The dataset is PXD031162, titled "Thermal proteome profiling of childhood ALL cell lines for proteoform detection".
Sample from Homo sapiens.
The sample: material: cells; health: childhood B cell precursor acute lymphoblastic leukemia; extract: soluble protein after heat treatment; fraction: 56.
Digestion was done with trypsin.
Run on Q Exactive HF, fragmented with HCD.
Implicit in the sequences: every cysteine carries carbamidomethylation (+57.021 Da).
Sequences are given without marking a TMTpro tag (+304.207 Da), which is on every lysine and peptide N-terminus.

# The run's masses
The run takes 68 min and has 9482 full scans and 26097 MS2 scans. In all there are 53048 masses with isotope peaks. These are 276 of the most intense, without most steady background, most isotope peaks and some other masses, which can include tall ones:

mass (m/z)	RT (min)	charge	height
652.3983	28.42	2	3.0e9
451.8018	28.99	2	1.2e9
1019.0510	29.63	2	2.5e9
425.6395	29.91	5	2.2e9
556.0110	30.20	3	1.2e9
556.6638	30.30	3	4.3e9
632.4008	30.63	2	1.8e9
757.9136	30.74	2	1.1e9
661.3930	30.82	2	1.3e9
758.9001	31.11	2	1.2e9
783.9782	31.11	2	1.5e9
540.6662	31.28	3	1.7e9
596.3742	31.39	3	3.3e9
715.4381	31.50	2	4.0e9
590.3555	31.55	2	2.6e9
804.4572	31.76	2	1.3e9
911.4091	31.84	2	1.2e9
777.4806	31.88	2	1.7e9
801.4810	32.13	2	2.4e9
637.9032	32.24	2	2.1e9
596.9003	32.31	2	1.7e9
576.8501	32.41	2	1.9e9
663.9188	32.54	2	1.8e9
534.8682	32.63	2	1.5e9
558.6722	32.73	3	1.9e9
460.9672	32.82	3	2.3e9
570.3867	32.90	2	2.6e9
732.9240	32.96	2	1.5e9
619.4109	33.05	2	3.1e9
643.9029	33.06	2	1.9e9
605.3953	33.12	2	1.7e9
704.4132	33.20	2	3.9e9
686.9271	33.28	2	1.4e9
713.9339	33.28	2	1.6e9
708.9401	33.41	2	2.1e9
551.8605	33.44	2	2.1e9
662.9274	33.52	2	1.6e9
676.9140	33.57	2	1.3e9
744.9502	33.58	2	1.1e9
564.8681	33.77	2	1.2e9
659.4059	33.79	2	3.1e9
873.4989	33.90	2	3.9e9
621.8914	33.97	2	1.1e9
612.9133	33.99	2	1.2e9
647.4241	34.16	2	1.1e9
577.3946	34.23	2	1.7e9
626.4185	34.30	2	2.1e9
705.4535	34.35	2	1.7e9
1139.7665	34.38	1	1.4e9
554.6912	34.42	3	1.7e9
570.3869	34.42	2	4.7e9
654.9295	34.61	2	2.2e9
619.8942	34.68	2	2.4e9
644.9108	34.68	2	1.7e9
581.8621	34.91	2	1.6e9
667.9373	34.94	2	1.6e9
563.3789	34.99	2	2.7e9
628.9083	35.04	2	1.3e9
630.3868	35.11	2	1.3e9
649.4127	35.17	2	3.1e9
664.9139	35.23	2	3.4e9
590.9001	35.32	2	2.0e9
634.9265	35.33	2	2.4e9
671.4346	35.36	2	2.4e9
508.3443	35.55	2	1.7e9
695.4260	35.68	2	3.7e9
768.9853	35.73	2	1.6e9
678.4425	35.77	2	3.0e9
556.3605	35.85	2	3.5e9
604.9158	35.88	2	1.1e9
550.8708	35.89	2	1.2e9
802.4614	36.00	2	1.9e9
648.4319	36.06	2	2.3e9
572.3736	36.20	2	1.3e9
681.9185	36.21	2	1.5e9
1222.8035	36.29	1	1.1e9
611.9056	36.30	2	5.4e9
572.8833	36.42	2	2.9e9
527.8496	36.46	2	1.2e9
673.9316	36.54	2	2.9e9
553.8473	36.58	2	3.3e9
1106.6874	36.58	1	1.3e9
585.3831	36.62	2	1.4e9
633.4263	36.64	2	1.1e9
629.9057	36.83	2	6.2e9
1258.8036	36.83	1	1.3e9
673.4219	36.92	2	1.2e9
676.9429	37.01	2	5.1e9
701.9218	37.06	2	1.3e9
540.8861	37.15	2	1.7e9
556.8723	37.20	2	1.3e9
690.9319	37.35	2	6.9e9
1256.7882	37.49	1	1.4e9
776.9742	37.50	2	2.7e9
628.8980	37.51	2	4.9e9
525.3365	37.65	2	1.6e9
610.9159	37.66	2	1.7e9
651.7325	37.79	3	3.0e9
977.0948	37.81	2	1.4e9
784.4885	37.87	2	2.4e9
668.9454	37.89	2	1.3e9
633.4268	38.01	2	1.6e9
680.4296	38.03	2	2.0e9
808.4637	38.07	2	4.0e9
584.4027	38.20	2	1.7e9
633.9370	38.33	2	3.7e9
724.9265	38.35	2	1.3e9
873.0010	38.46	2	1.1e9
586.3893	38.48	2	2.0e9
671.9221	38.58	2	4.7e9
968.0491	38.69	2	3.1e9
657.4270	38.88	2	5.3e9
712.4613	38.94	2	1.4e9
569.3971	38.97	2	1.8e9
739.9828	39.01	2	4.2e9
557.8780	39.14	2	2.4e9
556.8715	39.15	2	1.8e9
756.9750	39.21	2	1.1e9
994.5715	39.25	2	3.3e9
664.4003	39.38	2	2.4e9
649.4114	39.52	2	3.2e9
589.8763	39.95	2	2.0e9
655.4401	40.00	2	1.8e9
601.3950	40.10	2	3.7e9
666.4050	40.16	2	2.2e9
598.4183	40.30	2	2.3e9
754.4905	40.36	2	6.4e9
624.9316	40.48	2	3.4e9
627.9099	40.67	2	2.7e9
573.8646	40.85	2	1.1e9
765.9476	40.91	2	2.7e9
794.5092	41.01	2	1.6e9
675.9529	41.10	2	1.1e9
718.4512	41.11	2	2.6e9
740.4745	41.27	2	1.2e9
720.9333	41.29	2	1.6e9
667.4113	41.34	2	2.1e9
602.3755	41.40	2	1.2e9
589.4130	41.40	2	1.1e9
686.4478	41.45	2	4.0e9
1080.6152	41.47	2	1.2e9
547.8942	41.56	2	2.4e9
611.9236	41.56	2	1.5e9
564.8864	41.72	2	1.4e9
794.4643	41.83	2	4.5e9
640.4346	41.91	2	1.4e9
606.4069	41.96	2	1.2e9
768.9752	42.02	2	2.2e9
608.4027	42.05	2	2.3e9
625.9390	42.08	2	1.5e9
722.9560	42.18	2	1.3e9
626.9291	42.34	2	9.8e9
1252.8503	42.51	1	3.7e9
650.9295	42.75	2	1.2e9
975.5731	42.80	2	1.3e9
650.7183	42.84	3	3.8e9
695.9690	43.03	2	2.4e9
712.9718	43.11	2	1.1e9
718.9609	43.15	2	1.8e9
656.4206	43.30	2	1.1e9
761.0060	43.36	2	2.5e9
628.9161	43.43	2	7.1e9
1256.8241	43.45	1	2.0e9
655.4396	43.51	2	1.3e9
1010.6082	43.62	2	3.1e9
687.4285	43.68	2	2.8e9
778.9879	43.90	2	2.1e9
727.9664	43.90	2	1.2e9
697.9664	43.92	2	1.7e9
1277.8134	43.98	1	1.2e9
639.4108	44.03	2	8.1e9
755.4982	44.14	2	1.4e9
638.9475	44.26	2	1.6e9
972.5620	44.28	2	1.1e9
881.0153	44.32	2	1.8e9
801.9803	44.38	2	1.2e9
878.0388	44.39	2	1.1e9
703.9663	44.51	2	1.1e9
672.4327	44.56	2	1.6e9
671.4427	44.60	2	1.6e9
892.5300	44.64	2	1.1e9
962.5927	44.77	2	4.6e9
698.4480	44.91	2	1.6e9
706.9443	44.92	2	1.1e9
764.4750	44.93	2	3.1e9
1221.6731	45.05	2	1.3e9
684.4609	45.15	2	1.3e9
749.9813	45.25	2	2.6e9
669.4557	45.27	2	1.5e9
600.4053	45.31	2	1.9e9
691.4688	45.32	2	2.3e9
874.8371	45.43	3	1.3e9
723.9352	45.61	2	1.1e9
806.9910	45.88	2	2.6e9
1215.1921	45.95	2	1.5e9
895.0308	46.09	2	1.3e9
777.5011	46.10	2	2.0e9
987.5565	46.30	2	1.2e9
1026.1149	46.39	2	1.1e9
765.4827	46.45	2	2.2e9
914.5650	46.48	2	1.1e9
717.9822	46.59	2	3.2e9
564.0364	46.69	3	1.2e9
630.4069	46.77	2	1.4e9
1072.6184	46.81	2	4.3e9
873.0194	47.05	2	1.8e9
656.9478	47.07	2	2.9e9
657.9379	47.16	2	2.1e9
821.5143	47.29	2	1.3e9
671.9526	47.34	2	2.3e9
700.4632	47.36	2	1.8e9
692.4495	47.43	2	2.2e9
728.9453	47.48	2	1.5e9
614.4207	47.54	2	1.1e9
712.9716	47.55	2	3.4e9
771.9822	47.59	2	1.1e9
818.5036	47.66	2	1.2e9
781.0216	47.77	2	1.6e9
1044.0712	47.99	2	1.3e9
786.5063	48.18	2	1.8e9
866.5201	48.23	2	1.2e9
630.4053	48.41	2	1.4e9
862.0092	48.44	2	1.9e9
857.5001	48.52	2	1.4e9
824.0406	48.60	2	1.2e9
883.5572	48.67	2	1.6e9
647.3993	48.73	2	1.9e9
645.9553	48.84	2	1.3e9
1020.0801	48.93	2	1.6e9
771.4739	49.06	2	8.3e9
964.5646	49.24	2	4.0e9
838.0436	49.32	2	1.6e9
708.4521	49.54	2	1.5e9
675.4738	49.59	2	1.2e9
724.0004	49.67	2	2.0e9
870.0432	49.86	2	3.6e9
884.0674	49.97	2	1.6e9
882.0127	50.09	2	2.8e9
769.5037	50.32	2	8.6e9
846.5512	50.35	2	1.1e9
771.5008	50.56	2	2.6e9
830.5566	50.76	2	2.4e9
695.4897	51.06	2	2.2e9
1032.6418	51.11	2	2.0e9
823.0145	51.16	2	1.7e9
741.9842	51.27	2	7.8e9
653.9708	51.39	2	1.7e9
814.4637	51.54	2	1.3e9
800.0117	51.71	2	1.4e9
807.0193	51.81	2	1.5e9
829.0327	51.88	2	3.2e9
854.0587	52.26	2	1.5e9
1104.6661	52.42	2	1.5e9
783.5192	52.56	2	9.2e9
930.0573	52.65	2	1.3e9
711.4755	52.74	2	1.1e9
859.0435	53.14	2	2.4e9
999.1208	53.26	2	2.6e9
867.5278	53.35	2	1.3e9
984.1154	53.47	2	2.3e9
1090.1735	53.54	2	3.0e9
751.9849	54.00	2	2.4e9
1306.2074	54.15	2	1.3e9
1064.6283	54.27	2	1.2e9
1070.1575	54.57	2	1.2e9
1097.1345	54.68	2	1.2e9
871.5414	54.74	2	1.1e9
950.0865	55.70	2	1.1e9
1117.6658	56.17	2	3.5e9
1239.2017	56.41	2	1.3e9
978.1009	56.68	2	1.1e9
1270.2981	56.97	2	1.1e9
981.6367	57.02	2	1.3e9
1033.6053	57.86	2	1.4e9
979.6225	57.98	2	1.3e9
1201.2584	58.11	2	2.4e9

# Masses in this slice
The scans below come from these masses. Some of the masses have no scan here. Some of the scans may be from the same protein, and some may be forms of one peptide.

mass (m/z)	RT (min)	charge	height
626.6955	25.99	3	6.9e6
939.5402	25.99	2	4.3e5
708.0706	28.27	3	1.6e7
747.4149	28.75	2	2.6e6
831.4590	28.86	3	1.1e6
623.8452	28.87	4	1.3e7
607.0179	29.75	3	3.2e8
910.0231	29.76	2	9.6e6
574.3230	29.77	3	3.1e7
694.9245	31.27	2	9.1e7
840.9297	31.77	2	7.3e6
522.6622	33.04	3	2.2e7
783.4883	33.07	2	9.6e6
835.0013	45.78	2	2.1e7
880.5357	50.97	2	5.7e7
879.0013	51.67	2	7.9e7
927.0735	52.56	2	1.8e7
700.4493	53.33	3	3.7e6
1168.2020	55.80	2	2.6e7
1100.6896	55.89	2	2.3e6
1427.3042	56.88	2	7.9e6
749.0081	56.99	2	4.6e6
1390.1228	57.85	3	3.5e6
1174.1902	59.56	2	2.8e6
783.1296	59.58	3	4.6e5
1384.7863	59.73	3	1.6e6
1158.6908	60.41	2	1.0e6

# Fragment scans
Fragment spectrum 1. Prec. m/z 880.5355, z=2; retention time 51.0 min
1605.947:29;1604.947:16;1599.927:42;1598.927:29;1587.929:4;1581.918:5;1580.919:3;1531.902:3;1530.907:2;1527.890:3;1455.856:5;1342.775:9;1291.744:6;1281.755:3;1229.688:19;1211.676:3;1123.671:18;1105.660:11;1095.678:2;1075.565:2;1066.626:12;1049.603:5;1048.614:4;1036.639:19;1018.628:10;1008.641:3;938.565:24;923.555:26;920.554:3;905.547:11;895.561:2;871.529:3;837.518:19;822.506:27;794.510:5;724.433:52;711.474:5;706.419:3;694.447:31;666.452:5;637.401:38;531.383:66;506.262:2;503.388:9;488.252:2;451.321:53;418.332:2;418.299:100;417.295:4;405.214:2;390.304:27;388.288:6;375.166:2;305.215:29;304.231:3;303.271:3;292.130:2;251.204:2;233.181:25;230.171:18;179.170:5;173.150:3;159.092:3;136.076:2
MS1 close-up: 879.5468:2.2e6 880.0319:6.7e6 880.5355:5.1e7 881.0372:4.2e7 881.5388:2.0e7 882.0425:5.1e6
Best hit: LIYQTLSWK
Confidence in the match: confident
Protein: Poly(A)-specific ribonuclease PARN (PARN, O95453)
Peak annotations: 451.32 [y1 +K], 637.40 [y2 +W], 724.43 [y3 +S], 837.52 [y4 +L], 938.57 [y5 +T], 1066.63 [y6 +Q], 1229.69 [y7 +Y], 1342.78 [y8 +I], 418.30 [b1 +L], 531.38 [b2 +I], 694.45 [b3 +Y], 822.51 [b4 +Q], 923.56 [b5 +T], 1036.64 [b6 +L], 1123.67 [b7 +S], 706.42 [y3-H2O], 920.55 [y5-H2O], 1048.61 [y6-H2O], 1049.60 [y6-NH3], 1211.68 [y7-H2O], 905.55 [b5-H2O], 1018.63 [b6-H2O], 1105.66 [b7-H2O], 1291.74 [b8-H2O], 390.30 [a1], 503.39 [a2], 666.45 [a3], 794.51 [a4], 895.56 [a5], 1008.64 [a6], 1095.68 [a7], 871.53 [precursor-H2O++], 292.13 [internal YQ], 405.21 [internal IYQ], 488.25 [internal TLSW], 506.26 [internal IYQT], 136.08 [Imm-Y], 159.09 [Imm-W], 305.22 [tag ion]

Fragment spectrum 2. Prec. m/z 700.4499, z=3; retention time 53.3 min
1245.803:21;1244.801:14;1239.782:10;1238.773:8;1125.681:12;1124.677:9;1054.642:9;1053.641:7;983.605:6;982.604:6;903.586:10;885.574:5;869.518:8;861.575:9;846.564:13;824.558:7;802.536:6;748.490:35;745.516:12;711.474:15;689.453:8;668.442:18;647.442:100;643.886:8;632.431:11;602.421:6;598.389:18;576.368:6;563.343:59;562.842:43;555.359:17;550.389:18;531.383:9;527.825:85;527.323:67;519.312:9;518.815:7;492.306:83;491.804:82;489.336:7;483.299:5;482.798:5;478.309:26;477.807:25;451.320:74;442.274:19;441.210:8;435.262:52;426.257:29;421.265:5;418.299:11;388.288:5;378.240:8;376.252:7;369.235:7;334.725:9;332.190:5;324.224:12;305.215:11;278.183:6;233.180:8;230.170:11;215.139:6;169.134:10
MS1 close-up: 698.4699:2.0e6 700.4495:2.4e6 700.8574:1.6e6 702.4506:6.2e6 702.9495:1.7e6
Best hit: HLLSNLAAILTPVK isolated at M+1
Confidence in the match: confident
Protein: Zinc finger protein 618 (ZNF618, Q5T7W0)
Peak annotations: 451.32 [y1 +K], 550.39 [y2 +V], 647.44 [y3 +P], 324.22 [y3++], 748.49 [y4 +T], 861.58 [y5 +L], 442.27 [b1 +H], 555.36 [b2 +L], 278.18 [b2++], 668.44 [b3 +L], 334.73 [b3++], 378.24 [b4++ +S], 869.52 [b5 +N], 435.26 [b5++], 982.60 [b6 +L], 491.80 [b6++], 1053.64 [b7 +A], 527.32 [b7++], 1124.68 [b8 +A], 562.84 [b8++], 369.24 [b4-H2O++], 426.26 [b5-H2O++], 482.80 [b6-H2O++], 518.82 [b7-NH3++], 215.14 [internal LT], 305.22 [tag ion], 483.30 [b6-H2O++ 13C], 492.31 [b6++ 13C], 519.31 [b7-NH3++ 13C], 527.83 [b7++ 13C], 563.34 [b8++ 13C], 983.61 [b6 13C], 1054.64 [b7 13C], 1125.68 [b8 13C]

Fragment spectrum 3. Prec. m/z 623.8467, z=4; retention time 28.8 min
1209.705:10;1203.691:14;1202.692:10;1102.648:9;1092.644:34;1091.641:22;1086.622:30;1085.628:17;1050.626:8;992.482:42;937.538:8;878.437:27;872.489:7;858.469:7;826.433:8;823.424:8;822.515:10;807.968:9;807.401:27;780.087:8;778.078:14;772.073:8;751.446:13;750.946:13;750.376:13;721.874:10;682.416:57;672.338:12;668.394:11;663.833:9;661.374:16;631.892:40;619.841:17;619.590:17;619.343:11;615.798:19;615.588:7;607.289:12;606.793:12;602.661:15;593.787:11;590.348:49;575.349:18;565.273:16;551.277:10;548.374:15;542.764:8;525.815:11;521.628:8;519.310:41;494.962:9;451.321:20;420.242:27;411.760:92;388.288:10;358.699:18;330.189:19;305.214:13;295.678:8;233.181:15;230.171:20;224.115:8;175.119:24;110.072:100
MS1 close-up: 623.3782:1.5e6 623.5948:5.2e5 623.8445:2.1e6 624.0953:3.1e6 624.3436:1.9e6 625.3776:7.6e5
Best hit: DVACGANHTLVLDSQKR
Confidence in the match: confident
Protein: Protein RCC2 (RCC2, Q9P258)
Peak annotations: 175.12 [y1 +R], 822.52 [y4 +SQK], 411.76 [y4++], 937.54 [y5 +D], 1050.63 [y6 +L], 525.82 [y6++], 575.35 [y7++ +V], 631.89 [y8++ +L], 682.42 [y9++ +T], 750.95 [y10++ +H], 807.97 [y11++ +N], 420.24 [b1 +D], 519.31 [b2 +V], 590.35 [b3 +A], 750.38 [b4 +C], 807.40 [b5 +G], 878.44 [b6 +A], 992.48 [b7 +N], 565.27 [b8++ +H], 615.80 [b9++ +T], 672.34 [b10++ +L], 721.87 [b11++ +V], 606.79 [b9-H2O++], 607.29 [b9-NH3++], 663.83 [b10-NH3++], 619.34 [precursor-H2O++++], 619.59 [precursor-NH3++++], 110.07 [Imm-H], 305.21 [tag ion], 619.84 [precursor-NH3++++ 13C], 751.45 [y10++ 13C]

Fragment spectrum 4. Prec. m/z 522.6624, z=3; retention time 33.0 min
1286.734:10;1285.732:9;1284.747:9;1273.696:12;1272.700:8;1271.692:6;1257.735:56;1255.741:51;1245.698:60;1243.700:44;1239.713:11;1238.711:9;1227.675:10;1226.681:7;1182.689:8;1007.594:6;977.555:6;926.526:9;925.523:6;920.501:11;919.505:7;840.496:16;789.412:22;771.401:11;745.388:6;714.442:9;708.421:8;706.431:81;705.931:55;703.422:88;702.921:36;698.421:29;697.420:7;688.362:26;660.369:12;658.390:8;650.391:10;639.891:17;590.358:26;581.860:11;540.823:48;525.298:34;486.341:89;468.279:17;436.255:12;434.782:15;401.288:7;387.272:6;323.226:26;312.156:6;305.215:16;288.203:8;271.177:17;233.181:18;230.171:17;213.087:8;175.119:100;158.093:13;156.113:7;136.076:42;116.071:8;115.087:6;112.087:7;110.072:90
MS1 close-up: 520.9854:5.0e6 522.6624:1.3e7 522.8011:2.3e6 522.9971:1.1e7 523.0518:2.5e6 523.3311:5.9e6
Best hit: MKPDVVLR
Confidence in the match: confident
Protein: Zinc finger ZZ-type and EF-hand domain-containing protein 1 (ZZEF1, O43149)
Peak annotations: 175.12 [y1 +R], 288.20 [y2 +L], 387.27 [y3 +V], 486.34 [y4 +V], 698.42 [y6 +PD], 436.26 [b1 +M], 434.78 [b2++ +K], 540.82 [b4++ +PD], 590.36 [b5++ +V], 639.89 [b6++ +V], 158.09 [y1-NH3], 271.18 [y2-NH3], 312.16 [internal PDV], 112.09 [Imm-R-NH3], 305.22 [tag ion]

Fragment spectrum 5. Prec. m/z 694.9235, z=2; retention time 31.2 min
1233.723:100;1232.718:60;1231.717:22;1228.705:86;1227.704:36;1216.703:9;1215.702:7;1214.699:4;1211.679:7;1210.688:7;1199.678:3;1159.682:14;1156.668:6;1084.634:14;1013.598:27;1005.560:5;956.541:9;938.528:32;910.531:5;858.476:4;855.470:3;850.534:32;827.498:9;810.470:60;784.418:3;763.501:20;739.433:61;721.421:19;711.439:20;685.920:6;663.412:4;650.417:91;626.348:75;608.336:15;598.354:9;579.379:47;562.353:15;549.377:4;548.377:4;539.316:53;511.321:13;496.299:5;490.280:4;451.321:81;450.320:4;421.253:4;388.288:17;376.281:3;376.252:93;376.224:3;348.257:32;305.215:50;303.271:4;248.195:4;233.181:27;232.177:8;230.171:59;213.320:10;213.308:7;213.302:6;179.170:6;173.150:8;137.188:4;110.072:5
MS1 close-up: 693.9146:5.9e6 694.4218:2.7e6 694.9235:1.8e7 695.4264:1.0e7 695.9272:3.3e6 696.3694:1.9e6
Best hit: AYSIAQK
Confidence in the match: confident
Protein: 3'(2'),5'-bisphosphate nucleotidase 1 (BPNT1, O95861)
Peak annotations: 451.32 [y1 +K], 579.38 [y2 +Q], 650.42 [y3 +A], 763.50 [y4 +I], 850.53 [y5 +S], 1013.60 [y6 +Y], 376.25 [b1 +A], 539.32 [b2 +Y], 626.35 [b3 +S], 739.43 [b4 +I], 810.47 [b5 +A], 938.53 [b6 +Q], 562.35 [y2-NH3], 608.34 [b3-H2O], 721.42 [b4-H2O], 348.26 [a1], 511.32 [a2], 598.35 [a3], 711.44 [a4], 910.53 [a6], 685.92 [precursor-H2O++], 305.22 [tag ion]

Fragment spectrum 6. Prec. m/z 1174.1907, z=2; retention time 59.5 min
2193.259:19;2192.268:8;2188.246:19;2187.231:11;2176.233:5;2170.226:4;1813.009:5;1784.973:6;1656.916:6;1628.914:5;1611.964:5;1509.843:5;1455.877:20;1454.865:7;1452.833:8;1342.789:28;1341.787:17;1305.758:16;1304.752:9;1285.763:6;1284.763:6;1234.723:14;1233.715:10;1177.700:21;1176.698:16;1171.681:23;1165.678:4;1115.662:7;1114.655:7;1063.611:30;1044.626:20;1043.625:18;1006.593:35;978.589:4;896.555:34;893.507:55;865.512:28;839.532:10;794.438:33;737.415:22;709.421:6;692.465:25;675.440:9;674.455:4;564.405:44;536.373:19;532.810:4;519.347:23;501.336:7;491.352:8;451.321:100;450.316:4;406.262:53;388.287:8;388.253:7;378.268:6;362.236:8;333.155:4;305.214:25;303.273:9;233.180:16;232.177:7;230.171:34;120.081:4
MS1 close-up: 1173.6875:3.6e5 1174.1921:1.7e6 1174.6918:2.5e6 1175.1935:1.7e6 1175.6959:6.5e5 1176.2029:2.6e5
Best hit: TIW[Dioxidation]GVLGLGAFGFQLK
Confidence in the match: fairly confident
Protein: 3'(2'),5'-bisphosphate nucleotidase 1 (BPNT1, O95861)
Peak annotations: 451.32 [y1 +K], 564.41 [y2 +L], 692.47 [y3 +Q], 839.53 [y4 +F], 896.56 [y5 +G], 1043.63 [y6 +F], 1114.66 [y7 +A], 1171.68 [y8 +G], 1284.76 [y9 +L], 1341.79 [y10 +G], 1454.87 [y11 +L], 406.26 [b1 +T], 519.35 [b2 +I], 737.42 [b3 +W[Dioxidation]], 794.44 [b4 +G], 893.51 [b5 +V], 1006.59 [b6 +L], 1063.61 [b7 +G], 1176.70 [b8 +L], 1233.72 [b9 +G], 1304.75 [b10 +A], 674.46 [y3-H2O], 675.44 [y3-NH3], 501.34 [b2-H2O], 378.27 [a1], 491.35 [a2], 709.42 [a3], 865.51 [a5], 978.59 [a6], 1165.68 [precursor-NH3++], 333.16 [internal GFQ], 120.08 [Imm-F], 305.21 [tag ion], 1044.63 [y6 13C], 1115.66 [y7 13C], 1177.70 [b8 13C], 1234.72 [b9 13C], 1285.76 [y9 13C]

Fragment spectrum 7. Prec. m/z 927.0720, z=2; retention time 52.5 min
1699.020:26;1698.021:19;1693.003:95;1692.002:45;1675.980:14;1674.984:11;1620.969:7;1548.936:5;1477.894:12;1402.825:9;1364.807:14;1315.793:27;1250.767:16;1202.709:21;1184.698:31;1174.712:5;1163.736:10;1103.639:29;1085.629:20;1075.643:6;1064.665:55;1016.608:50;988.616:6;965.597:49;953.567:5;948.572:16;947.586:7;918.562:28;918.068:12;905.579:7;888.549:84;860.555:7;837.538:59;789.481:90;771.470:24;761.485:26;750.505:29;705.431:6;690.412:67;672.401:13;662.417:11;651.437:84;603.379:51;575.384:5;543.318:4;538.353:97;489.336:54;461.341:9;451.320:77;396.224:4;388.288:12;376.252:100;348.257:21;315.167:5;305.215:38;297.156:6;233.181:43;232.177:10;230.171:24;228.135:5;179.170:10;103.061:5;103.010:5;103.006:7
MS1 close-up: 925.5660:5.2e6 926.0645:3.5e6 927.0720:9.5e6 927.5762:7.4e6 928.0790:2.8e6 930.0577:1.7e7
Best hit: ALNSVVQSVLSK
Confidence in the match: confident
Protein: Zinc finger protein 618 (ZNF618, Q5T7W0)
Peak annotations: 451.32 [y1 +K], 538.35 [y2 +S], 651.44 [y3 +L], 750.51 [y4 +V], 837.54 [y5 +S], 965.60 [y6 +Q], 1064.67 [y7 +V], 1163.74 [y8 +V], 1250.77 [y9 +S], 1364.81 [y10 +N], 1477.89 [y11 +L], 376.25 [b1 +A], 489.34 [b2 +L], 603.38 [b3 +N], 690.41 [b4 +S], 789.48 [b5 +V], 888.55 [b6 +V], 1016.61 [b7 +Q], 1103.64 [b8 +S], 1202.71 [b9 +V], 1315.79 [b10 +L], 1402.83 [b11 +S], 947.59 [y6-H2O], 948.57 [y6-NH3], 672.40 [b4-H2O], 771.47 [b5-H2O], 1085.63 [b8-H2O], 1184.70 [b9-H2O], 348.26 [a1], 461.34 [a2], 575.38 [a3], 662.42 [a4], 761.49 [a5], 860.56 [a6], 988.62 [a7], 1075.64 [a8], 1174.71 [a9], 918.07 [precursor-H2O++], 918.56 [precursor-NH3++], 228.14 [internal LN], 297.16 [internal LNS-H2O], 315.17 [internal LNS], 305.22 [tag ion]

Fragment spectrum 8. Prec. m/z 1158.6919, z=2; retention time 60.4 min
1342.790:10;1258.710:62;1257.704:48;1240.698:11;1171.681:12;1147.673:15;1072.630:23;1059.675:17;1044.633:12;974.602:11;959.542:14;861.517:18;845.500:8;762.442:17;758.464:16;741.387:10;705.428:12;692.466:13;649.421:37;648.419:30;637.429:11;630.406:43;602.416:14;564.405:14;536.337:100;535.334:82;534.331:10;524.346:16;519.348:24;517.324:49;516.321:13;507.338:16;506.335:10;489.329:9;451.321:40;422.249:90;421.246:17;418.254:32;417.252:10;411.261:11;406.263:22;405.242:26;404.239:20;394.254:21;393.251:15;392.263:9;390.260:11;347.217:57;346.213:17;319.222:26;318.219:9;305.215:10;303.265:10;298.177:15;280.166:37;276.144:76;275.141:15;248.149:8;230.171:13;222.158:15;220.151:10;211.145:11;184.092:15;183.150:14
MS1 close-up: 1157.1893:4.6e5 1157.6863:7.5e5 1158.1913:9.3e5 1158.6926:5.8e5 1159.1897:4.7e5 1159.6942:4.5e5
Best hit: TIWGVLGLGAFGFQLK isolated at M+1
Confidence in the match: fairly confident
Protein: 3'(2'),5'-bisphosphate nucleotidase 1 (BPNT1, O95861)
Peak annotations: 451.32 [y1 +K], 564.41 [y2 +L], 692.47 [y3 +Q], 1171.68 [y8], 406.26 [b1 +T], 519.35 [b2 +I], 705.43 [b3 +W], 762.44 [b4 +G], 861.52 [b5 +V], 974.60 [b6 +L], 305.22 [tag ion]

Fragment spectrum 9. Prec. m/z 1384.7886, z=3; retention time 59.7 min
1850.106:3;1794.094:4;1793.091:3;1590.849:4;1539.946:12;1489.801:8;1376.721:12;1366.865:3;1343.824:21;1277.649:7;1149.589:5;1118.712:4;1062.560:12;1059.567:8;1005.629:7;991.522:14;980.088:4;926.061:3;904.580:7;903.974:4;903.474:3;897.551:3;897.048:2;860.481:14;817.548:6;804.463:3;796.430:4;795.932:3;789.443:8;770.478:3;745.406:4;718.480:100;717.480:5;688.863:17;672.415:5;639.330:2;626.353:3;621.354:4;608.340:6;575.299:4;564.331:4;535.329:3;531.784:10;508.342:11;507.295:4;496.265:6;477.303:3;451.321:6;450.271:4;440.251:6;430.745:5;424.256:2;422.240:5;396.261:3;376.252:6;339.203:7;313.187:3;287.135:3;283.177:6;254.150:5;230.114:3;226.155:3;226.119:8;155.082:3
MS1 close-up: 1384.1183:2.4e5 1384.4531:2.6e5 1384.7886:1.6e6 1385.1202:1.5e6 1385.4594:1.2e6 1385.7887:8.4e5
Best hit: ATSGPAAMASQVLTQSAQLALGPGVPVPQLTSVPLGK isolated at M+1
Confidence in the match: confident
Protein: Glucocorticoid modulatory element-binding protein 2 (GMEB2, Q9UKD1)
Peak annotations: 451.32 [y1 +K], 508.34 [y2 +G], 718.48 [y4 +PL], 817.55 [y5 +V], 904.58 [y6 +S], 1005.63 [y7 +T], 1118.71 [y8 +L], 1343.82 [y10 +PQ], 672.42 [y10++], 1539.95 [y12 +PV], 770.48 [y12++], 1793.09 [y15 +PGV], 897.05 [y15++], 1850.11 [y16 +G], 376.25 [b1 +A], 477.30 [b2 +T], 564.33 [b3 +S], 621.35 [b4 +G], 789.44 [b6 +PA], 860.48 [b7 +A], 991.52 [b8 +M], 1062.56 [b9 +A], 1149.59 [b10 +S], 1277.65 [b11 +Q], 1376.72 [b12 +V], 1489.80 [b13 +L], 1590.85 [b14 +T], 155.08 [internal GP], 226.12 [internal PQ], 230.11 [internal TQ], 254.15 [internal PGV], 287.14 [internal ASQ], 313.19 [internal AQL], 339.20 [internal PQL], 422.24 [internal PVPQ], 440.25 [internal PQLT], 450.27 [internal PGVPV], 626.35 [internal PQLTSV], 897.55 [y15++ 13C], 1794.09 [y15 13C]

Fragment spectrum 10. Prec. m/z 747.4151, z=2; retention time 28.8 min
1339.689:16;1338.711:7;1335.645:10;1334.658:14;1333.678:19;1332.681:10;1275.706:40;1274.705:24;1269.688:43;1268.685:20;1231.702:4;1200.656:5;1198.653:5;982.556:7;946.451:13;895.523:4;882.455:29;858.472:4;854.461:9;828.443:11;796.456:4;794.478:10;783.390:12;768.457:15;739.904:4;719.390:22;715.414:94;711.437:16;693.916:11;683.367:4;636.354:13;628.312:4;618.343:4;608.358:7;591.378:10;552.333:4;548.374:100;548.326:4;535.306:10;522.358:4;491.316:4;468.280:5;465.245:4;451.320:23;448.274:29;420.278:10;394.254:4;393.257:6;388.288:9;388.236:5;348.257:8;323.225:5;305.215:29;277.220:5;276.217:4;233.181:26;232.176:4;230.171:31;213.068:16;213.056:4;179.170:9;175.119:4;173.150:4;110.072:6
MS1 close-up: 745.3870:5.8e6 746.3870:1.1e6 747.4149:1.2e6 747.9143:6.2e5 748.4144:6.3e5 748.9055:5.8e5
Best hit: E[Methyl]STM[Oxidation]YPK
Confidence in the match: fairly confident
Protein: Protein RCC2 (RCC2, Q9P258)
Peak annotations: 451.32 [y1 +K], 548.37 [y2 +P], 711.44 [y3 +Y], 858.47 [y4 +M[Oxidation]], 448.27 [b1 +E[Methyl]], 535.31 [b2 +S], 636.35 [b3 +T], 783.39 [b4 +M[Oxidation]], 946.45 [b5 +Y], 794.48 [y4-CH4SO], 895.52 [y5-CH4SO], 982.56 [y6-CH4SO], 618.34 [b3-H2O], 719.39 [b4-CH4SO], 882.46 [b5-CH4SO], 420.28 [a1], 608.36 [a3], 715.41 [precursor-CH4SO++], 305.22 [tag ion]

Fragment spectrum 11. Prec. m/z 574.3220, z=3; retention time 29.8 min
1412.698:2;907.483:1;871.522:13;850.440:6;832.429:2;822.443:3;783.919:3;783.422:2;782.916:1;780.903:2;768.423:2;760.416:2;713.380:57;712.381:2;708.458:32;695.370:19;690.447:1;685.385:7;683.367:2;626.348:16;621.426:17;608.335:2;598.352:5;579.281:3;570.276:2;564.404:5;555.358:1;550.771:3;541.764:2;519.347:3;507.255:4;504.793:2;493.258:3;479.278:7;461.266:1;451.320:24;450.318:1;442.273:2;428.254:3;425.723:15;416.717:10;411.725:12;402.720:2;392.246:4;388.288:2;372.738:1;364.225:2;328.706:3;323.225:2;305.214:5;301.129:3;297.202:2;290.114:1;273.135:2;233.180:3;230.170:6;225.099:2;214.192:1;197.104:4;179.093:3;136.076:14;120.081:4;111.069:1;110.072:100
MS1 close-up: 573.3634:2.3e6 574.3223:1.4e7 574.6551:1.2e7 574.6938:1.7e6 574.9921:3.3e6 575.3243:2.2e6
Best hit: SSFSHYSGLK
Confidence in the match: confident
Protein: SERPINE1 mRNA-binding protein 1 (SERBP1, Q8NC51)
Peak annotations: 451.32 [y1 +K], 564.40 [y2 +L], 621.43 [y3 +G], 708.46 [y4 +S], 871.52 [y5 +Y], 504.79 [y6++ +H], 392.25 [b1 +S], 479.28 [b2 +S], 626.35 [b3 +F], 713.38 [b4 +S], 850.44 [b5 +H], 425.72 [b5++], 507.26 [b6++ +Y], 550.77 [b7++ +S], 579.28 [b8++ +G], 690.45 [y4-H2O], 461.27 [b2-H2O], 608.34 [b3-H2O], 695.37 [b4-H2O], 832.43 [b5-H2O], 416.72 [b5-H2O++], 541.76 [b7-H2O++], 570.28 [b8-H2O++], 598.35 [a3], 685.39 [a4], 822.44 [a5], 197.10 [internal SH-CO], 225.10 [internal SH], 273.14 [internal HY-CO], 301.13 [internal HY], 110.07 [Imm-H], 120.08 [Imm-F], 136.08 [Imm-Y], 305.21 [tag ion]

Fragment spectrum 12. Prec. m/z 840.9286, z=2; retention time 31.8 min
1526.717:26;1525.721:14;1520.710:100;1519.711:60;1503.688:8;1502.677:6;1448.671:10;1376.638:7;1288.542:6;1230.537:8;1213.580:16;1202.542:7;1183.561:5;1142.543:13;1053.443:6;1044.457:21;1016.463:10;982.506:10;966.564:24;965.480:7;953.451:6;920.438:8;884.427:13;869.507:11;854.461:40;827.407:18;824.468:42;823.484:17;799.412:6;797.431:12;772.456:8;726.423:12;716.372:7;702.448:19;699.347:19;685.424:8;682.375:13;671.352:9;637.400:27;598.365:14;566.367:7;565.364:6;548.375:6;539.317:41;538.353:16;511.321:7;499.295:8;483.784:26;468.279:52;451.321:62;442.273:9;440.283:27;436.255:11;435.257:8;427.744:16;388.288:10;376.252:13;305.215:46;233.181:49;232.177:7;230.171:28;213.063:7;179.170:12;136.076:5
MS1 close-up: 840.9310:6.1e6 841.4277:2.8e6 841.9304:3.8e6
Best hit: YACQGCWK
Confidence in the match: confident
Protein: Zinc finger and SCAN domain-containing protein 18 (ZSCAN18, Q8TBC5)
Peak annotations: 451.32 [y1 +K], 637.40 [y2 +W], 797.43 [y3 +C], 854.46 [y4 +G], 982.51 [y5 +Q], 1142.54 [y6 +C], 1213.58 [y7 +A], 468.28 [b1 +Y], 539.32 [b2 +A], 699.35 [b3 +C], 827.41 [b4 +Q], 884.43 [b5 +G], 1044.46 [b6 +C], 1230.54 [b7 +W], 965.48 [y5-NH3], 440.28 [a1], 511.32 [a2], 671.35 [a3], 799.41 [a4], 1016.46 [a6], 1202.54 [a7], 136.08 [Imm-Y], 305.22 [tag ion]

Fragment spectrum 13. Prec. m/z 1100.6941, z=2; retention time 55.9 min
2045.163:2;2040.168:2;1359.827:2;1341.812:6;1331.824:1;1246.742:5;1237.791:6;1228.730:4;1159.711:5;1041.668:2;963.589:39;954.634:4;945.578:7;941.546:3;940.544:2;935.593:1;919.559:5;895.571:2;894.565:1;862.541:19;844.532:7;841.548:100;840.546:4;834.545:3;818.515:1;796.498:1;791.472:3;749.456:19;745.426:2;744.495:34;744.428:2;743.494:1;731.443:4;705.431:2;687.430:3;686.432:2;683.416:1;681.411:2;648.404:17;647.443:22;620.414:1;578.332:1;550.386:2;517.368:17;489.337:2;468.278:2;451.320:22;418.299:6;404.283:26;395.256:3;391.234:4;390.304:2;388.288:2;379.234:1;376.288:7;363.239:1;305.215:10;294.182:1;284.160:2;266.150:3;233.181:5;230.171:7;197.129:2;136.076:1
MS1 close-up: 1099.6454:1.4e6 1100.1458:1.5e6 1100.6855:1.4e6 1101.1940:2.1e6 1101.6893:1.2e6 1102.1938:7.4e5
Best hit: VLMTLTPVSLPPPVK
Confidence in the match: fairly confident
Protein: Glucocorticoid modulatory element-binding protein 2 (GMEB2, Q9UKD1)
Peak annotations: 451.32 [y1 +K], 550.39 [y2 +V], 647.44 [y3 +P], 744.50 [y4 +P], 841.55 [y5 +P], 954.63 [y6 +L], 1041.67 [y7 +S], 1237.79 [y9 +PV], 404.28 [b1 +V], 517.37 [b2 +L], 648.40 [b3 +M], 749.46 [b4 +T], 862.54 [b5 +L], 963.59 [b6 +T], 1159.71 [b8 +PV], 1246.74 [b9 +S], 1359.83 [b10 +L], 731.44 [b4-H2O], 844.53 [b5-H2O], 945.58 [b6-H2O], 1228.73 [b9-H2O], 1341.81 [b10-H2O], 376.29 [a1], 620.41 [a3], 834.55 [a5], 935.59 [a6], 1331.82 [a10], 197.13 [internal PV], 266.15 [internal PVS-H2O], 284.16 [internal PVS], 294.18 [internal PPV], 391.23 [internal PPPV], 305.22 [tag ion]

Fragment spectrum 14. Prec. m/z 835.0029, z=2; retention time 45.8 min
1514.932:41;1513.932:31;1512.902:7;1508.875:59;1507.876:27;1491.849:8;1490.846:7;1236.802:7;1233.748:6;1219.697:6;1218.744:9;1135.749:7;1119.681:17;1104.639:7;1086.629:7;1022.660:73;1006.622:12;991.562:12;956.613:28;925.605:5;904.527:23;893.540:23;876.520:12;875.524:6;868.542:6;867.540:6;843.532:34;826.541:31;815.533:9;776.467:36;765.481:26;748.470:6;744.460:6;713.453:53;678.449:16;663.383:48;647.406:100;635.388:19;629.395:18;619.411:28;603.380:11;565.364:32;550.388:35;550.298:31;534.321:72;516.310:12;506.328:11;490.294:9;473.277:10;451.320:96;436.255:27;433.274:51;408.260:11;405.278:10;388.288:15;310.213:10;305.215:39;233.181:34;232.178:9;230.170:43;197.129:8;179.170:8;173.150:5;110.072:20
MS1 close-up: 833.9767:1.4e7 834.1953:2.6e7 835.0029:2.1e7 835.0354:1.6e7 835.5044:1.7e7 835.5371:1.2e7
Best hit: MNLIQSLNK
Confidence in the match: confident
Protein: Zinc finger protein 618 (ZNF618, Q5T7W0)
Peak annotations: 451.32 [y1 +K], 565.36 [y2 +N], 678.45 [y3 +L], 765.48 [y4 +S], 893.54 [y5 +Q], 1006.62 [y6 +I], 1233.75 [y8 +NL], 436.26 [b1 +M], 550.30 [b2 +N], 663.38 [b3 +L], 776.47 [b4 +I], 904.53 [b5 +Q], 991.56 [b6 +S], 1104.64 [b7 +L], 875.52 [y5-H2O], 876.52 [y5-NH3], 1086.63 [b7-H2O], 408.26 [a1], 635.39 [a3], 748.47 [a4], 305.22 [tag ion]
Probably co-isolated: QTLPVIYVK [z=2] - 534.32 [b2], 550.39 [y2], 647.41 [b3], 713.45 [y3], 744.46 [b4], 826.54 [y4], 843.53 [b5], 925.61 [y5], 956.61 [b6], 1022.66 [y6], 1119.68 [b7], 1135.75 [y7], 1218.74 [b8]

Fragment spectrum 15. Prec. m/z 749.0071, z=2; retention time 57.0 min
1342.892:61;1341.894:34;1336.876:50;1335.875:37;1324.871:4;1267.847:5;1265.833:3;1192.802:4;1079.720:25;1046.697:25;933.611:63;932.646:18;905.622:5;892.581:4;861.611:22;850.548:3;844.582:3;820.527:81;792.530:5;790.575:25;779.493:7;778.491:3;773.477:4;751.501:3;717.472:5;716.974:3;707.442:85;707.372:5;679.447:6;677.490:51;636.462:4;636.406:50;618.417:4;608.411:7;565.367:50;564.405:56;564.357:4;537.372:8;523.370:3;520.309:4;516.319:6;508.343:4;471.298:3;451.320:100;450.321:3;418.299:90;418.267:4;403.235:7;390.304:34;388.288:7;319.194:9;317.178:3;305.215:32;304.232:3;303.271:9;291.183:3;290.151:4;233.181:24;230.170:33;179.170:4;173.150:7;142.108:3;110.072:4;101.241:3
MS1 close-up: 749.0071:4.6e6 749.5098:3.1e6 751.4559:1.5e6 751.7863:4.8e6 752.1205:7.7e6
Best hit: LFAALLIK
Confidence in the match: confident
Protein: Brefeldin A-inhibited guanine nucleotide-exchange protein 1 (ARFGEF1, Q9Y6D6)
Peak annotations: 451.32 [y1 +K], 564.41 [y2 +I], 677.49 [y3 +L], 790.58 [y4 +L], 861.61 [y5 +A], 932.65 [y6 +A], 1079.72 [y7 +F], 418.30 [b1 +L], 565.37 [b2 +F], 636.41 [b3 +A], 707.44 [b4 +A], 820.53 [b5 +L], 933.61 [b6 +L], 1046.70 [b7 +I], 844.58 [y5-NH3], 390.30 [a1], 537.37 [a2], 608.41 [a3], 679.45 [a4], 792.53 [a5], 905.62 [a6], 290.15 [internal FAA], 403.24 [internal FAAL], 305.22 [tag ion]

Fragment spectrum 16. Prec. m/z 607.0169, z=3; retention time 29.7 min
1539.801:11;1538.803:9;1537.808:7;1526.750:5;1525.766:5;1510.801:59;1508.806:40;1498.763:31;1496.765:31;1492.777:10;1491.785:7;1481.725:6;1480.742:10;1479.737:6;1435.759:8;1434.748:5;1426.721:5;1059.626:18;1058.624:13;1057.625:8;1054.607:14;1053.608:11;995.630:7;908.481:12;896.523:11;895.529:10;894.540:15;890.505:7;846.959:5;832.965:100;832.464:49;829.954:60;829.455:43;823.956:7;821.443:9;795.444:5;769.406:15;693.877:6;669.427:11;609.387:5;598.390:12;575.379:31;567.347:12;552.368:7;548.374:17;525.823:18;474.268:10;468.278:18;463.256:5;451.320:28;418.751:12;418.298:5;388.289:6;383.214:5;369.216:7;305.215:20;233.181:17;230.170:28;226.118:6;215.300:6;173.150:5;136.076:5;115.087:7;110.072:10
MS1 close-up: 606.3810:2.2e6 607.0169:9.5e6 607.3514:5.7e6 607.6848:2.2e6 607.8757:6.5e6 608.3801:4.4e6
Best hit: YVSDRPQAFK
Confidence in the match: confident
Protein: Brefeldin A-inhibited guanine nucleotide-exchange protein 1 (ARFGEF1, Q9Y6D6)
Peak annotations: 451.32 [y1 +K], 598.39 [y2 +F], 669.43 [y3 +A], 894.54 [y5 +PQ], 525.82 [y6++ +R], 468.28 [b1 +Y], 567.35 [b2 +V], 769.41 [b4 +SD], 463.26 [b5++ +R], 908.48 [b5-NH3], 136.08 [Imm-Y], 305.22 [tag ion]

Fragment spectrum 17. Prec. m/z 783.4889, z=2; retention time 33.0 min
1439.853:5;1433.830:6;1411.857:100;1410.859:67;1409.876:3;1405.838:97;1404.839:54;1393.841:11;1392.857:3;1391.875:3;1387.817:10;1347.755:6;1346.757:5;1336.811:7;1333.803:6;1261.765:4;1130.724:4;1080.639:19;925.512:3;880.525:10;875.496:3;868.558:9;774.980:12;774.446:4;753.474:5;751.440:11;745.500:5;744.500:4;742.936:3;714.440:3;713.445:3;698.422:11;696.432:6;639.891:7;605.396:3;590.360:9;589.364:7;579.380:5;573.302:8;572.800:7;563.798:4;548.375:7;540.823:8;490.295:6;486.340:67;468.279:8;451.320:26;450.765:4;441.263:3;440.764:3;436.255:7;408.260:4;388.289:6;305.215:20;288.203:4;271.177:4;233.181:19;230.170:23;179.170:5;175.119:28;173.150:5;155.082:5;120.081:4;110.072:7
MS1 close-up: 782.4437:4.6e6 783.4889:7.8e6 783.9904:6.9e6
Same neutral mass as scan 4, at another charge and at about the same time. Shared peaks include scan 4's b1, b4++, b5++, b6++, y1, y2, y4 and y6.
Best hit: MKPDVVLR
Confidence in the match: confident
Protein: Zinc finger ZZ-type and EF-hand domain-containing protein 1 (ZZEF1, O43149)
Peak annotations: 175.12 [y1 +R], 288.20 [y2 +L], 486.34 [y4 +VV], 698.42 [y6 +PD], 1130.72 [y7 +K], 436.26 [b1 +M], 868.56 [b2 +K], 1080.64 [b4 +PD], 540.82 [b4++], 590.36 [b5++ +V], 639.89 [b6++ +V], 696.43 [b7++ +L], 271.18 [y2-NH3], 408.26 [a1], 774.98 [precursor-NH3++], 305.22 [tag ion]

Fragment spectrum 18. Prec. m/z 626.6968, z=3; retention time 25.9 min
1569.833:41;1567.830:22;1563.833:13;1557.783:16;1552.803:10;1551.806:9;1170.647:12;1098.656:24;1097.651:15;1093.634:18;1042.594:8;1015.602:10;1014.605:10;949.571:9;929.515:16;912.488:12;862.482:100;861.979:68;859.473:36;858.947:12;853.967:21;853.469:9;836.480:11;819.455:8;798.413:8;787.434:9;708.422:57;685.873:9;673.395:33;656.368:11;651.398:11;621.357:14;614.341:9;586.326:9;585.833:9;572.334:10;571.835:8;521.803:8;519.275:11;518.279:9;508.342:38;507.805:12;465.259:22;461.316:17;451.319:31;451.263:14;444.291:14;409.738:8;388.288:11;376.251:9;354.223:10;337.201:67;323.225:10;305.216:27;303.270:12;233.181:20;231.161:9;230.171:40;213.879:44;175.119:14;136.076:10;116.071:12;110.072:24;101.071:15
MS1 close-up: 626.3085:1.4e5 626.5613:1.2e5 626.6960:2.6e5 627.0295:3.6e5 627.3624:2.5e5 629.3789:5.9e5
Best hit: RPDQQLQGE[Methyl]GK
Confidence in the match: fairly confident
Protein: SERPINE1 mRNA-binding protein 1 (SERBP1, Q8NC51)
Peak annotations: 451.32 [y1 +K], 508.34 [y2 +G], 651.40 [y3 +E[Methyl]], 708.42 [y4 +G], 836.48 [y5 +Q], 949.57 [y6 +L], 461.32 [b1 +R], 231.16 [b1++], 673.40 [b3 +PD], 337.20 [b3++], 929.52 [b5 +QQ], 465.26 [b5++], 1042.59 [b6 +L], 521.80 [b6++], 1170.65 [b7 +Q], 585.83 [b7++], 614.34 [b8++ +G], 685.87 [b9++ +E[Methyl]], 819.46 [y5-NH3], 409.74 [y5-H2O++], 656.37 [b3-NH3], 912.49 [b5-NH3], 1014.61 [a6], 101.07 [Imm-Q], 305.22 [tag ion], 1015.60 [a6 13C]

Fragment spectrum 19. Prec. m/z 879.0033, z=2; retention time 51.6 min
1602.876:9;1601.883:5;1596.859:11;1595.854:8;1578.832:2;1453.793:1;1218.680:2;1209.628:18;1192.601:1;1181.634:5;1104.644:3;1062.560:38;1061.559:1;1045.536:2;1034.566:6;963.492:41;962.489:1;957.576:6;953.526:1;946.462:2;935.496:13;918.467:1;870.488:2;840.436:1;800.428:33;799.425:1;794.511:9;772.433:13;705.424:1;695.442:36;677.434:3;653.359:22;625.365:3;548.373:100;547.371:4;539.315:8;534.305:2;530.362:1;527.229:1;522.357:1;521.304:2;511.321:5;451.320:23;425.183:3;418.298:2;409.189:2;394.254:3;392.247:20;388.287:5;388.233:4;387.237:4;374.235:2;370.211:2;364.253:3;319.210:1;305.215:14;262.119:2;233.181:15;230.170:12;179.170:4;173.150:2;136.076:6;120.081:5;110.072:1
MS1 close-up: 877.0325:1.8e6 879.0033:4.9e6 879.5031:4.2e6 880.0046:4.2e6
Best hit: SFNFYVFPK
Confidence in the match: confident
Protein: Poly(A)-specific ribonuclease PARN (PARN, O95453)
Peak annotations: 451.32 [y1 +K], 548.37 [y2 +P], 695.44 [y3 +F], 794.51 [y4 +V], 957.58 [y5 +Y], 1104.64 [y6 +F], 1218.68 [y7 +N], 392.25 [b1 +S], 539.32 [b2 +F], 653.36 [b3 +N], 800.43 [b4 +F], 963.49 [b5 +Y], 1062.56 [b6 +V], 1209.63 [b7 +F], 530.36 [y2-H2O], 677.43 [y3-H2O], 521.30 [b2-H2O], 946.46 [b5-NH3], 1045.54 [b6-NH3], 1192.60 [b7-NH3], 364.25 [a1], 511.32 [a2], 625.37 [a3], 772.43 [a4], 935.50 [a5], 1034.57 [a6], 1181.63 [a7], 870.49 [precursor-NH3++], 262.12 [internal FN], 409.19 [internal FNF], 425.18 [internal NFY], 120.08 [Imm-F], 136.08 [Imm-Y], 305.22 [tag ion]

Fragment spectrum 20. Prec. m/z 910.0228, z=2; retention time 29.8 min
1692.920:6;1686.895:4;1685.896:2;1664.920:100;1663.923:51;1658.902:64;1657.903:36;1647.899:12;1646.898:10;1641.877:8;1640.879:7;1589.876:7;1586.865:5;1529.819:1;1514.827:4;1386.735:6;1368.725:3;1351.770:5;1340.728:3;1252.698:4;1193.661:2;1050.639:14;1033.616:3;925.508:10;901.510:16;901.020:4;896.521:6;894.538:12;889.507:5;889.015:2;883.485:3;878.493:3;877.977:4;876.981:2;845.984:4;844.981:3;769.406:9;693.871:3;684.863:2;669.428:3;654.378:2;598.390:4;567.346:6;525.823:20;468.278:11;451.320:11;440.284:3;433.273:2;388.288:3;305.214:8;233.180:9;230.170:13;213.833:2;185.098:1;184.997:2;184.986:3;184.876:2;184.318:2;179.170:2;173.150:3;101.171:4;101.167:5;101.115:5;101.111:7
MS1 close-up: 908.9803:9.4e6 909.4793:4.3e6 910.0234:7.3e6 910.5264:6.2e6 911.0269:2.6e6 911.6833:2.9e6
The same neutral mass as scan 16, in a different charge state and at about the same time. Recurring here: that scan's b1, b2, b4, y1, y2, y3, y5 and y6++.
Best hit: YVSDRPQAFK
Confidence in the match: confident
Protein: Brefeldin A-inhibited guanine nucleotide-exchange protein 1 (ARFGEF1, Q9Y6D6)
Peak annotations: 451.32 [y1 +K], 598.39 [y2 +F], 669.43 [y3 +A], 894.54 [y5 +PQ], 1050.64 [y6 +R], 525.82 [y6++], 1252.70 [y8 +SD], 1351.77 [y9 +V], 468.28 [b1 +Y], 567.35 [b2 +V], 654.38 [b3 +S], 769.41 [b4 +D], 925.51 [b5 +R], 1368.73 [b9], 684.86 [b9++], 1033.62 [y6-NH3], 440.28 [a1], 1340.73 [a9], 901.02 [precursor-H2O++], 901.51 [precursor-NH3++], 305.21 [tag ion]

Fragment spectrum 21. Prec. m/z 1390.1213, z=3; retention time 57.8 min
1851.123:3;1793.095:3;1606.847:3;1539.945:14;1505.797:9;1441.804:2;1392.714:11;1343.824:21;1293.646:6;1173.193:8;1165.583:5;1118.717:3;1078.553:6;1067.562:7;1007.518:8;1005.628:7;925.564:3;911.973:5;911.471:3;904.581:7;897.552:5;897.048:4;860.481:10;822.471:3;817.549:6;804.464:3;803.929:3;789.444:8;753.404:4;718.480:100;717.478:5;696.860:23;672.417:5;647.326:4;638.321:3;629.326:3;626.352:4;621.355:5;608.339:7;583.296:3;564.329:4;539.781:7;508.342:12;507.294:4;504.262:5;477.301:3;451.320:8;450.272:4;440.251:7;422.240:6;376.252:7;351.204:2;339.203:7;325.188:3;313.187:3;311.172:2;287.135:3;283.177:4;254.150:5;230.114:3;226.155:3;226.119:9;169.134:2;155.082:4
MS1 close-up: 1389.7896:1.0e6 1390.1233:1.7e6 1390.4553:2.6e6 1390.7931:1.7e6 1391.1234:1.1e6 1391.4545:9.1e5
Best hit: ATSGPAAM[Oxidation]ASQVLTQSAQLALGPGVPVPQLTSVPLGK isolated at M+1
Confidence in the match: confident
Protein: Glucocorticoid modulatory element-binding protein 2 (GMEB2, Q9UKD1)
Peak annotations: 451.32 [y1 +K], 508.34 [y2 +G], 718.48 [y4 +PL], 817.55 [y5 +V], 904.58 [y6 +S], 1005.63 [y7 +T], 1118.72 [y8 +L], 1343.82 [y10 +PQ], 672.42 [y10++], 1539.95 [y12 +PV], 1793.10 [y15 +PGV], 897.05 [y15++], 925.56 [y16++ +G], 376.25 [b1 +A], 477.30 [b2 +T], 564.33 [b3 +S], 621.36 [b4 +G], 789.44 [b6 +PA], 860.48 [b7 +A], 1007.52 [b8 +M[Oxidation]], 1078.55 [b9 +A], 1165.58 [b10 +S], 1293.65 [b11 +Q], 1392.71 [b12 +V], 1505.80 [b13 +L], 1606.85 [b14 +T], 1441.80 [b13-CH4SO], 155.08 [internal GP], 226.12 [internal PQ], 230.11 [internal TQ], 254.15 [internal PGV], 287.14 [internal ASQ], 311.17 [internal GPGV], 313.19 [internal AQL], 325.19 [internal VPQ], 339.20 [internal PQL], 351.20 [internal PGVP], 422.24 [internal PVPQ], 440.25 [internal PQLT], 450.27 [internal PGVPV], 626.35 [internal PQLTSV], 897.55 [y15++ 13C]

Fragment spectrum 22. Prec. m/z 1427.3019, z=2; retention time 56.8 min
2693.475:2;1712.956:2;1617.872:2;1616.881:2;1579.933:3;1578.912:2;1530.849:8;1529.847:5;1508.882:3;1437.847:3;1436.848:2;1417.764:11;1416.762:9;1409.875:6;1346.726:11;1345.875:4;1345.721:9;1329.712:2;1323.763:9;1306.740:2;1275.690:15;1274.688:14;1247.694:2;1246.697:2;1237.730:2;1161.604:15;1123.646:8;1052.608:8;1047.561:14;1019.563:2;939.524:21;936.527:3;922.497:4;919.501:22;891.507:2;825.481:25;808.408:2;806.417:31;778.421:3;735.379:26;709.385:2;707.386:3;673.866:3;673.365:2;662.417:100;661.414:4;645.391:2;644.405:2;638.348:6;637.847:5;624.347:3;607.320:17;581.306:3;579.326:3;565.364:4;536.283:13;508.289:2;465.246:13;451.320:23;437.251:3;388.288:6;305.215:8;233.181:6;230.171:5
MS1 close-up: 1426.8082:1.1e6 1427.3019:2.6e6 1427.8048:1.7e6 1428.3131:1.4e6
Best hit: CAAQALQNIAAISLAINYPNK isolated at M+1
Confidence in the match: fairly confident
Protein: Zinc finger ZZ-type and EF-hand domain-containing protein 1 (ZZEF1, O43149)
Peak annotations: 451.32 [y1 +K], 565.36 [y2 +N], 662.42 [y3 +P], 825.48 [y4 +Y], 939.52 [y5 +N], 1052.61 [y6 +I], 1123.65 [y7 +A], 1323.76 [y9 +SL], 1436.85 [y10 +I], 1578.91 [y12 +AA], 465.25 [b1 +C], 536.28 [b2 +A], 607.32 [b3 +A], 735.38 [b4 +Q], 806.42 [b5 +A], 919.50 [b6 +L], 1047.56 [b7 +Q], 1161.60 [b8 +N], 1274.69 [b9 +I], 1345.72 [b10 +A], 1416.76 [b11 +A], 1529.85 [b12 +I], 1616.88 [b13 +S], 644.41 [y3-H2O], 645.39 [y3-NH3], 922.50 [y5-NH3], 1306.74 [y9-NH3], 437.25 [a1], 508.29 [a2], 579.33 [a3], 707.39 [a4], 778.42 [a5], 891.51 [a6], 1019.56 [a7], 1246.70 [a9], 305.22 [tag ion], 1247.69 [a9 13C], 1275.69 [b9 13C], 1346.73 [b10 13C], 1417.76 [b11 13C], 1437.85 [y10 13C], 1530.85 [b12 13C], 1617.87 [b13 13C]

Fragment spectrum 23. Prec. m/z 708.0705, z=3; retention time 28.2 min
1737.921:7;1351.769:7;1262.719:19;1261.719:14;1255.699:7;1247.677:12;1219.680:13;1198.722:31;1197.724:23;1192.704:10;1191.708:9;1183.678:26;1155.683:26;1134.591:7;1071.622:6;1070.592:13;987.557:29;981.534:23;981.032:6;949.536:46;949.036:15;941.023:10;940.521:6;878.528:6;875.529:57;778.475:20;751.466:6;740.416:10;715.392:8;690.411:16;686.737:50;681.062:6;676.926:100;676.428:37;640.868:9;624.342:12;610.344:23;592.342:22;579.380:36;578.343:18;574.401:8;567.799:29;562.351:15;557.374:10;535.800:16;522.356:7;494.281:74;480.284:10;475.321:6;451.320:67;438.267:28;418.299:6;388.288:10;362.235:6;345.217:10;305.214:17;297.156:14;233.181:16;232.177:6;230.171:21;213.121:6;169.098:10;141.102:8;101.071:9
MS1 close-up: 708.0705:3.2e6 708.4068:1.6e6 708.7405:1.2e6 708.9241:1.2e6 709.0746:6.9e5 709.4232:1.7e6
Best hit: LRPGGSDM[Oxidation]LPAQQK
Confidence in the match: confident
Protein: B-cell CLL/lymphoma 9 protein (BCL9, O00512)
Peak annotations: 451.32 [y1 +K], 579.38 [y2 +Q], 778.48 [y4 +AQ], 875.53 [y5 +P], 438.27 [y5++], 418.30 [b1 +L], 574.40 [b2 +R], 987.56 [b7], 494.28 [b7++], 1134.59 [b8 +M[Oxidation]], 567.80 [b8++], 1247.68 [b9 +L], 624.34 [b9++], 562.35 [y2-NH3], 690.41 [y3-NH3], 557.37 [b2-NH3], 1070.59 [b8-CH4SO], 1183.68 [b9-CH4SO], 1351.77 [b11-CH4SO], 1219.68 [a9], 686.74 [precursor-CH4SO+++], 297.16 [internal PAQ], 101.07 [Imm-Q], 305.21 [tag ion]

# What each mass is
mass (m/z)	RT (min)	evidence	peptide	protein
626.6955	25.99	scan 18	RPDQQLQGE[Methyl]GK	SERBP1
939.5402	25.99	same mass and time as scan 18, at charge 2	RPDQQLQGE[Methyl]GK	SERBP1
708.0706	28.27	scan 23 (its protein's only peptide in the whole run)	LRPGGSDM[Oxidation]LPAQQK	BCL9 (rests on one peptide)
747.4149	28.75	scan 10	E[Methyl]STM[Oxidation]YPK	RCC2
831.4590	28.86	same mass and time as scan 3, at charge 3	DVACGANHTLVLDSQKR	RCC2
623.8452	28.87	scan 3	DVACGANHTLVLDSQKR	RCC2
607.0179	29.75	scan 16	YVSDRPQAFK	ARFGEF1
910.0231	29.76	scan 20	YVSDRPQAFK	ARFGEF1
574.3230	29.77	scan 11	SSFSHYSGLK	SERBP1
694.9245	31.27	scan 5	AYSIAQK	BPNT1
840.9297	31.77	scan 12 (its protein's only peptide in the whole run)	YACQGCWK	ZSCAN18 (rests on one peptide)
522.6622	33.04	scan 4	MKPDVVLR	ZZEF1
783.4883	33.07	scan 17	MKPDVVLR	ZZEF1
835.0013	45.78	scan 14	MNLIQSLNK	ZNF618
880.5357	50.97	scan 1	LIYQTLSWK	PARN
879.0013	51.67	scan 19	SFNFYVFPK	PARN
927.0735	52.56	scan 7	ALNSVVQSVLSK	ZNF618
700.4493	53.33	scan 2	HLLSNLAAILTPVK isolated at M+1	ZNF618
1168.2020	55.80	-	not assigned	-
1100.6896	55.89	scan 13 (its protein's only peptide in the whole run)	VLMTLTPVSLPPPVK	GMEB2 (rests on one peptide)
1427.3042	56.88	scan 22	CAAQALQNIAAISLAINYPNK isolated at M+1	ZZEF1
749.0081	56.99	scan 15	LFAALLIK	ARFGEF1
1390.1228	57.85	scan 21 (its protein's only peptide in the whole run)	ATSGPAAM[Oxidation]ASQVLTQSAQLALGPGVPVPQLTSVPLGK isolated at M+1	GMEB2 (rests on one peptide)
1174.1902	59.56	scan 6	TIW[Dioxidation]GVLGLGAFGFQLK	BPNT1
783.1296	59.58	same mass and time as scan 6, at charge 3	TIW[Dioxidation]GVLGLGAFGFQLK	BPNT1
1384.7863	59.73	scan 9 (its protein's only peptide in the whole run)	ATSGPAAMASQVLTQSAQLALGPGVPVPQLTSVPLGK isolated at M+1	GMEB2 (rests on one peptide)
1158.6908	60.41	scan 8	TIWGVLGLGAFGFQLK isolated at M+1	BPNT1

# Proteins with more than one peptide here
- Scans 1 and 19: 2 peptides of Poly(A)-specific ribonuclease PARN (PARN, O95453). These scans cover residues 87-95 and 212-220 of its 639 residues.
- Scans 2, 7 and 14: 3 peptides of Zinc finger protein 618 (ZNF618, Q5T7W0). These scans cover residues 639-650 and 721-743 of its 954 residues.
- Scans 3 and 10: 2 peptides of Protein RCC2 (RCC2, Q9P258). These scans cover residues 334-350 and 416-422 of its 522 residues.
- Scans 4, 17 and 22: 2 peptides of Zinc finger ZZ-type and EF-hand domain-containing protein 1 (ZZEF1, O43149). These scans cover residues 292-299 and 2932-2952 of its 2961 residues.
- Scans 5, 6 and 8: 2 peptides of 3'(2'),5'-bisphosphate nucleotidase 1 (BPNT1, O95861). These scans cover residues 15-21 and 168-183 of its 308 residues.
- Scans 9, 13 and 21: 2 peptides of Glucocorticoid modulatory element-binding protein 2 (GMEB2, Q9UKD1). These scans cover residues 343-357 and 364-400 of its 530 residues.
- Scans 11 and 18: 2 peptides of SERPINE1 mRNA-binding protein 1 (SERBP1, Q8NC51). These scans cover residues 112-122 and 202-211 of its 408 residues.
- Scans 15, 16 and 20: 2 peptides of Brefeldin A-inhibited guanine nucleotide-exchange protein 1 (ARFGEF1, Q9Y6D6). These scans cover residues 1353-1362 and 1613-1620 of its 1849 residues.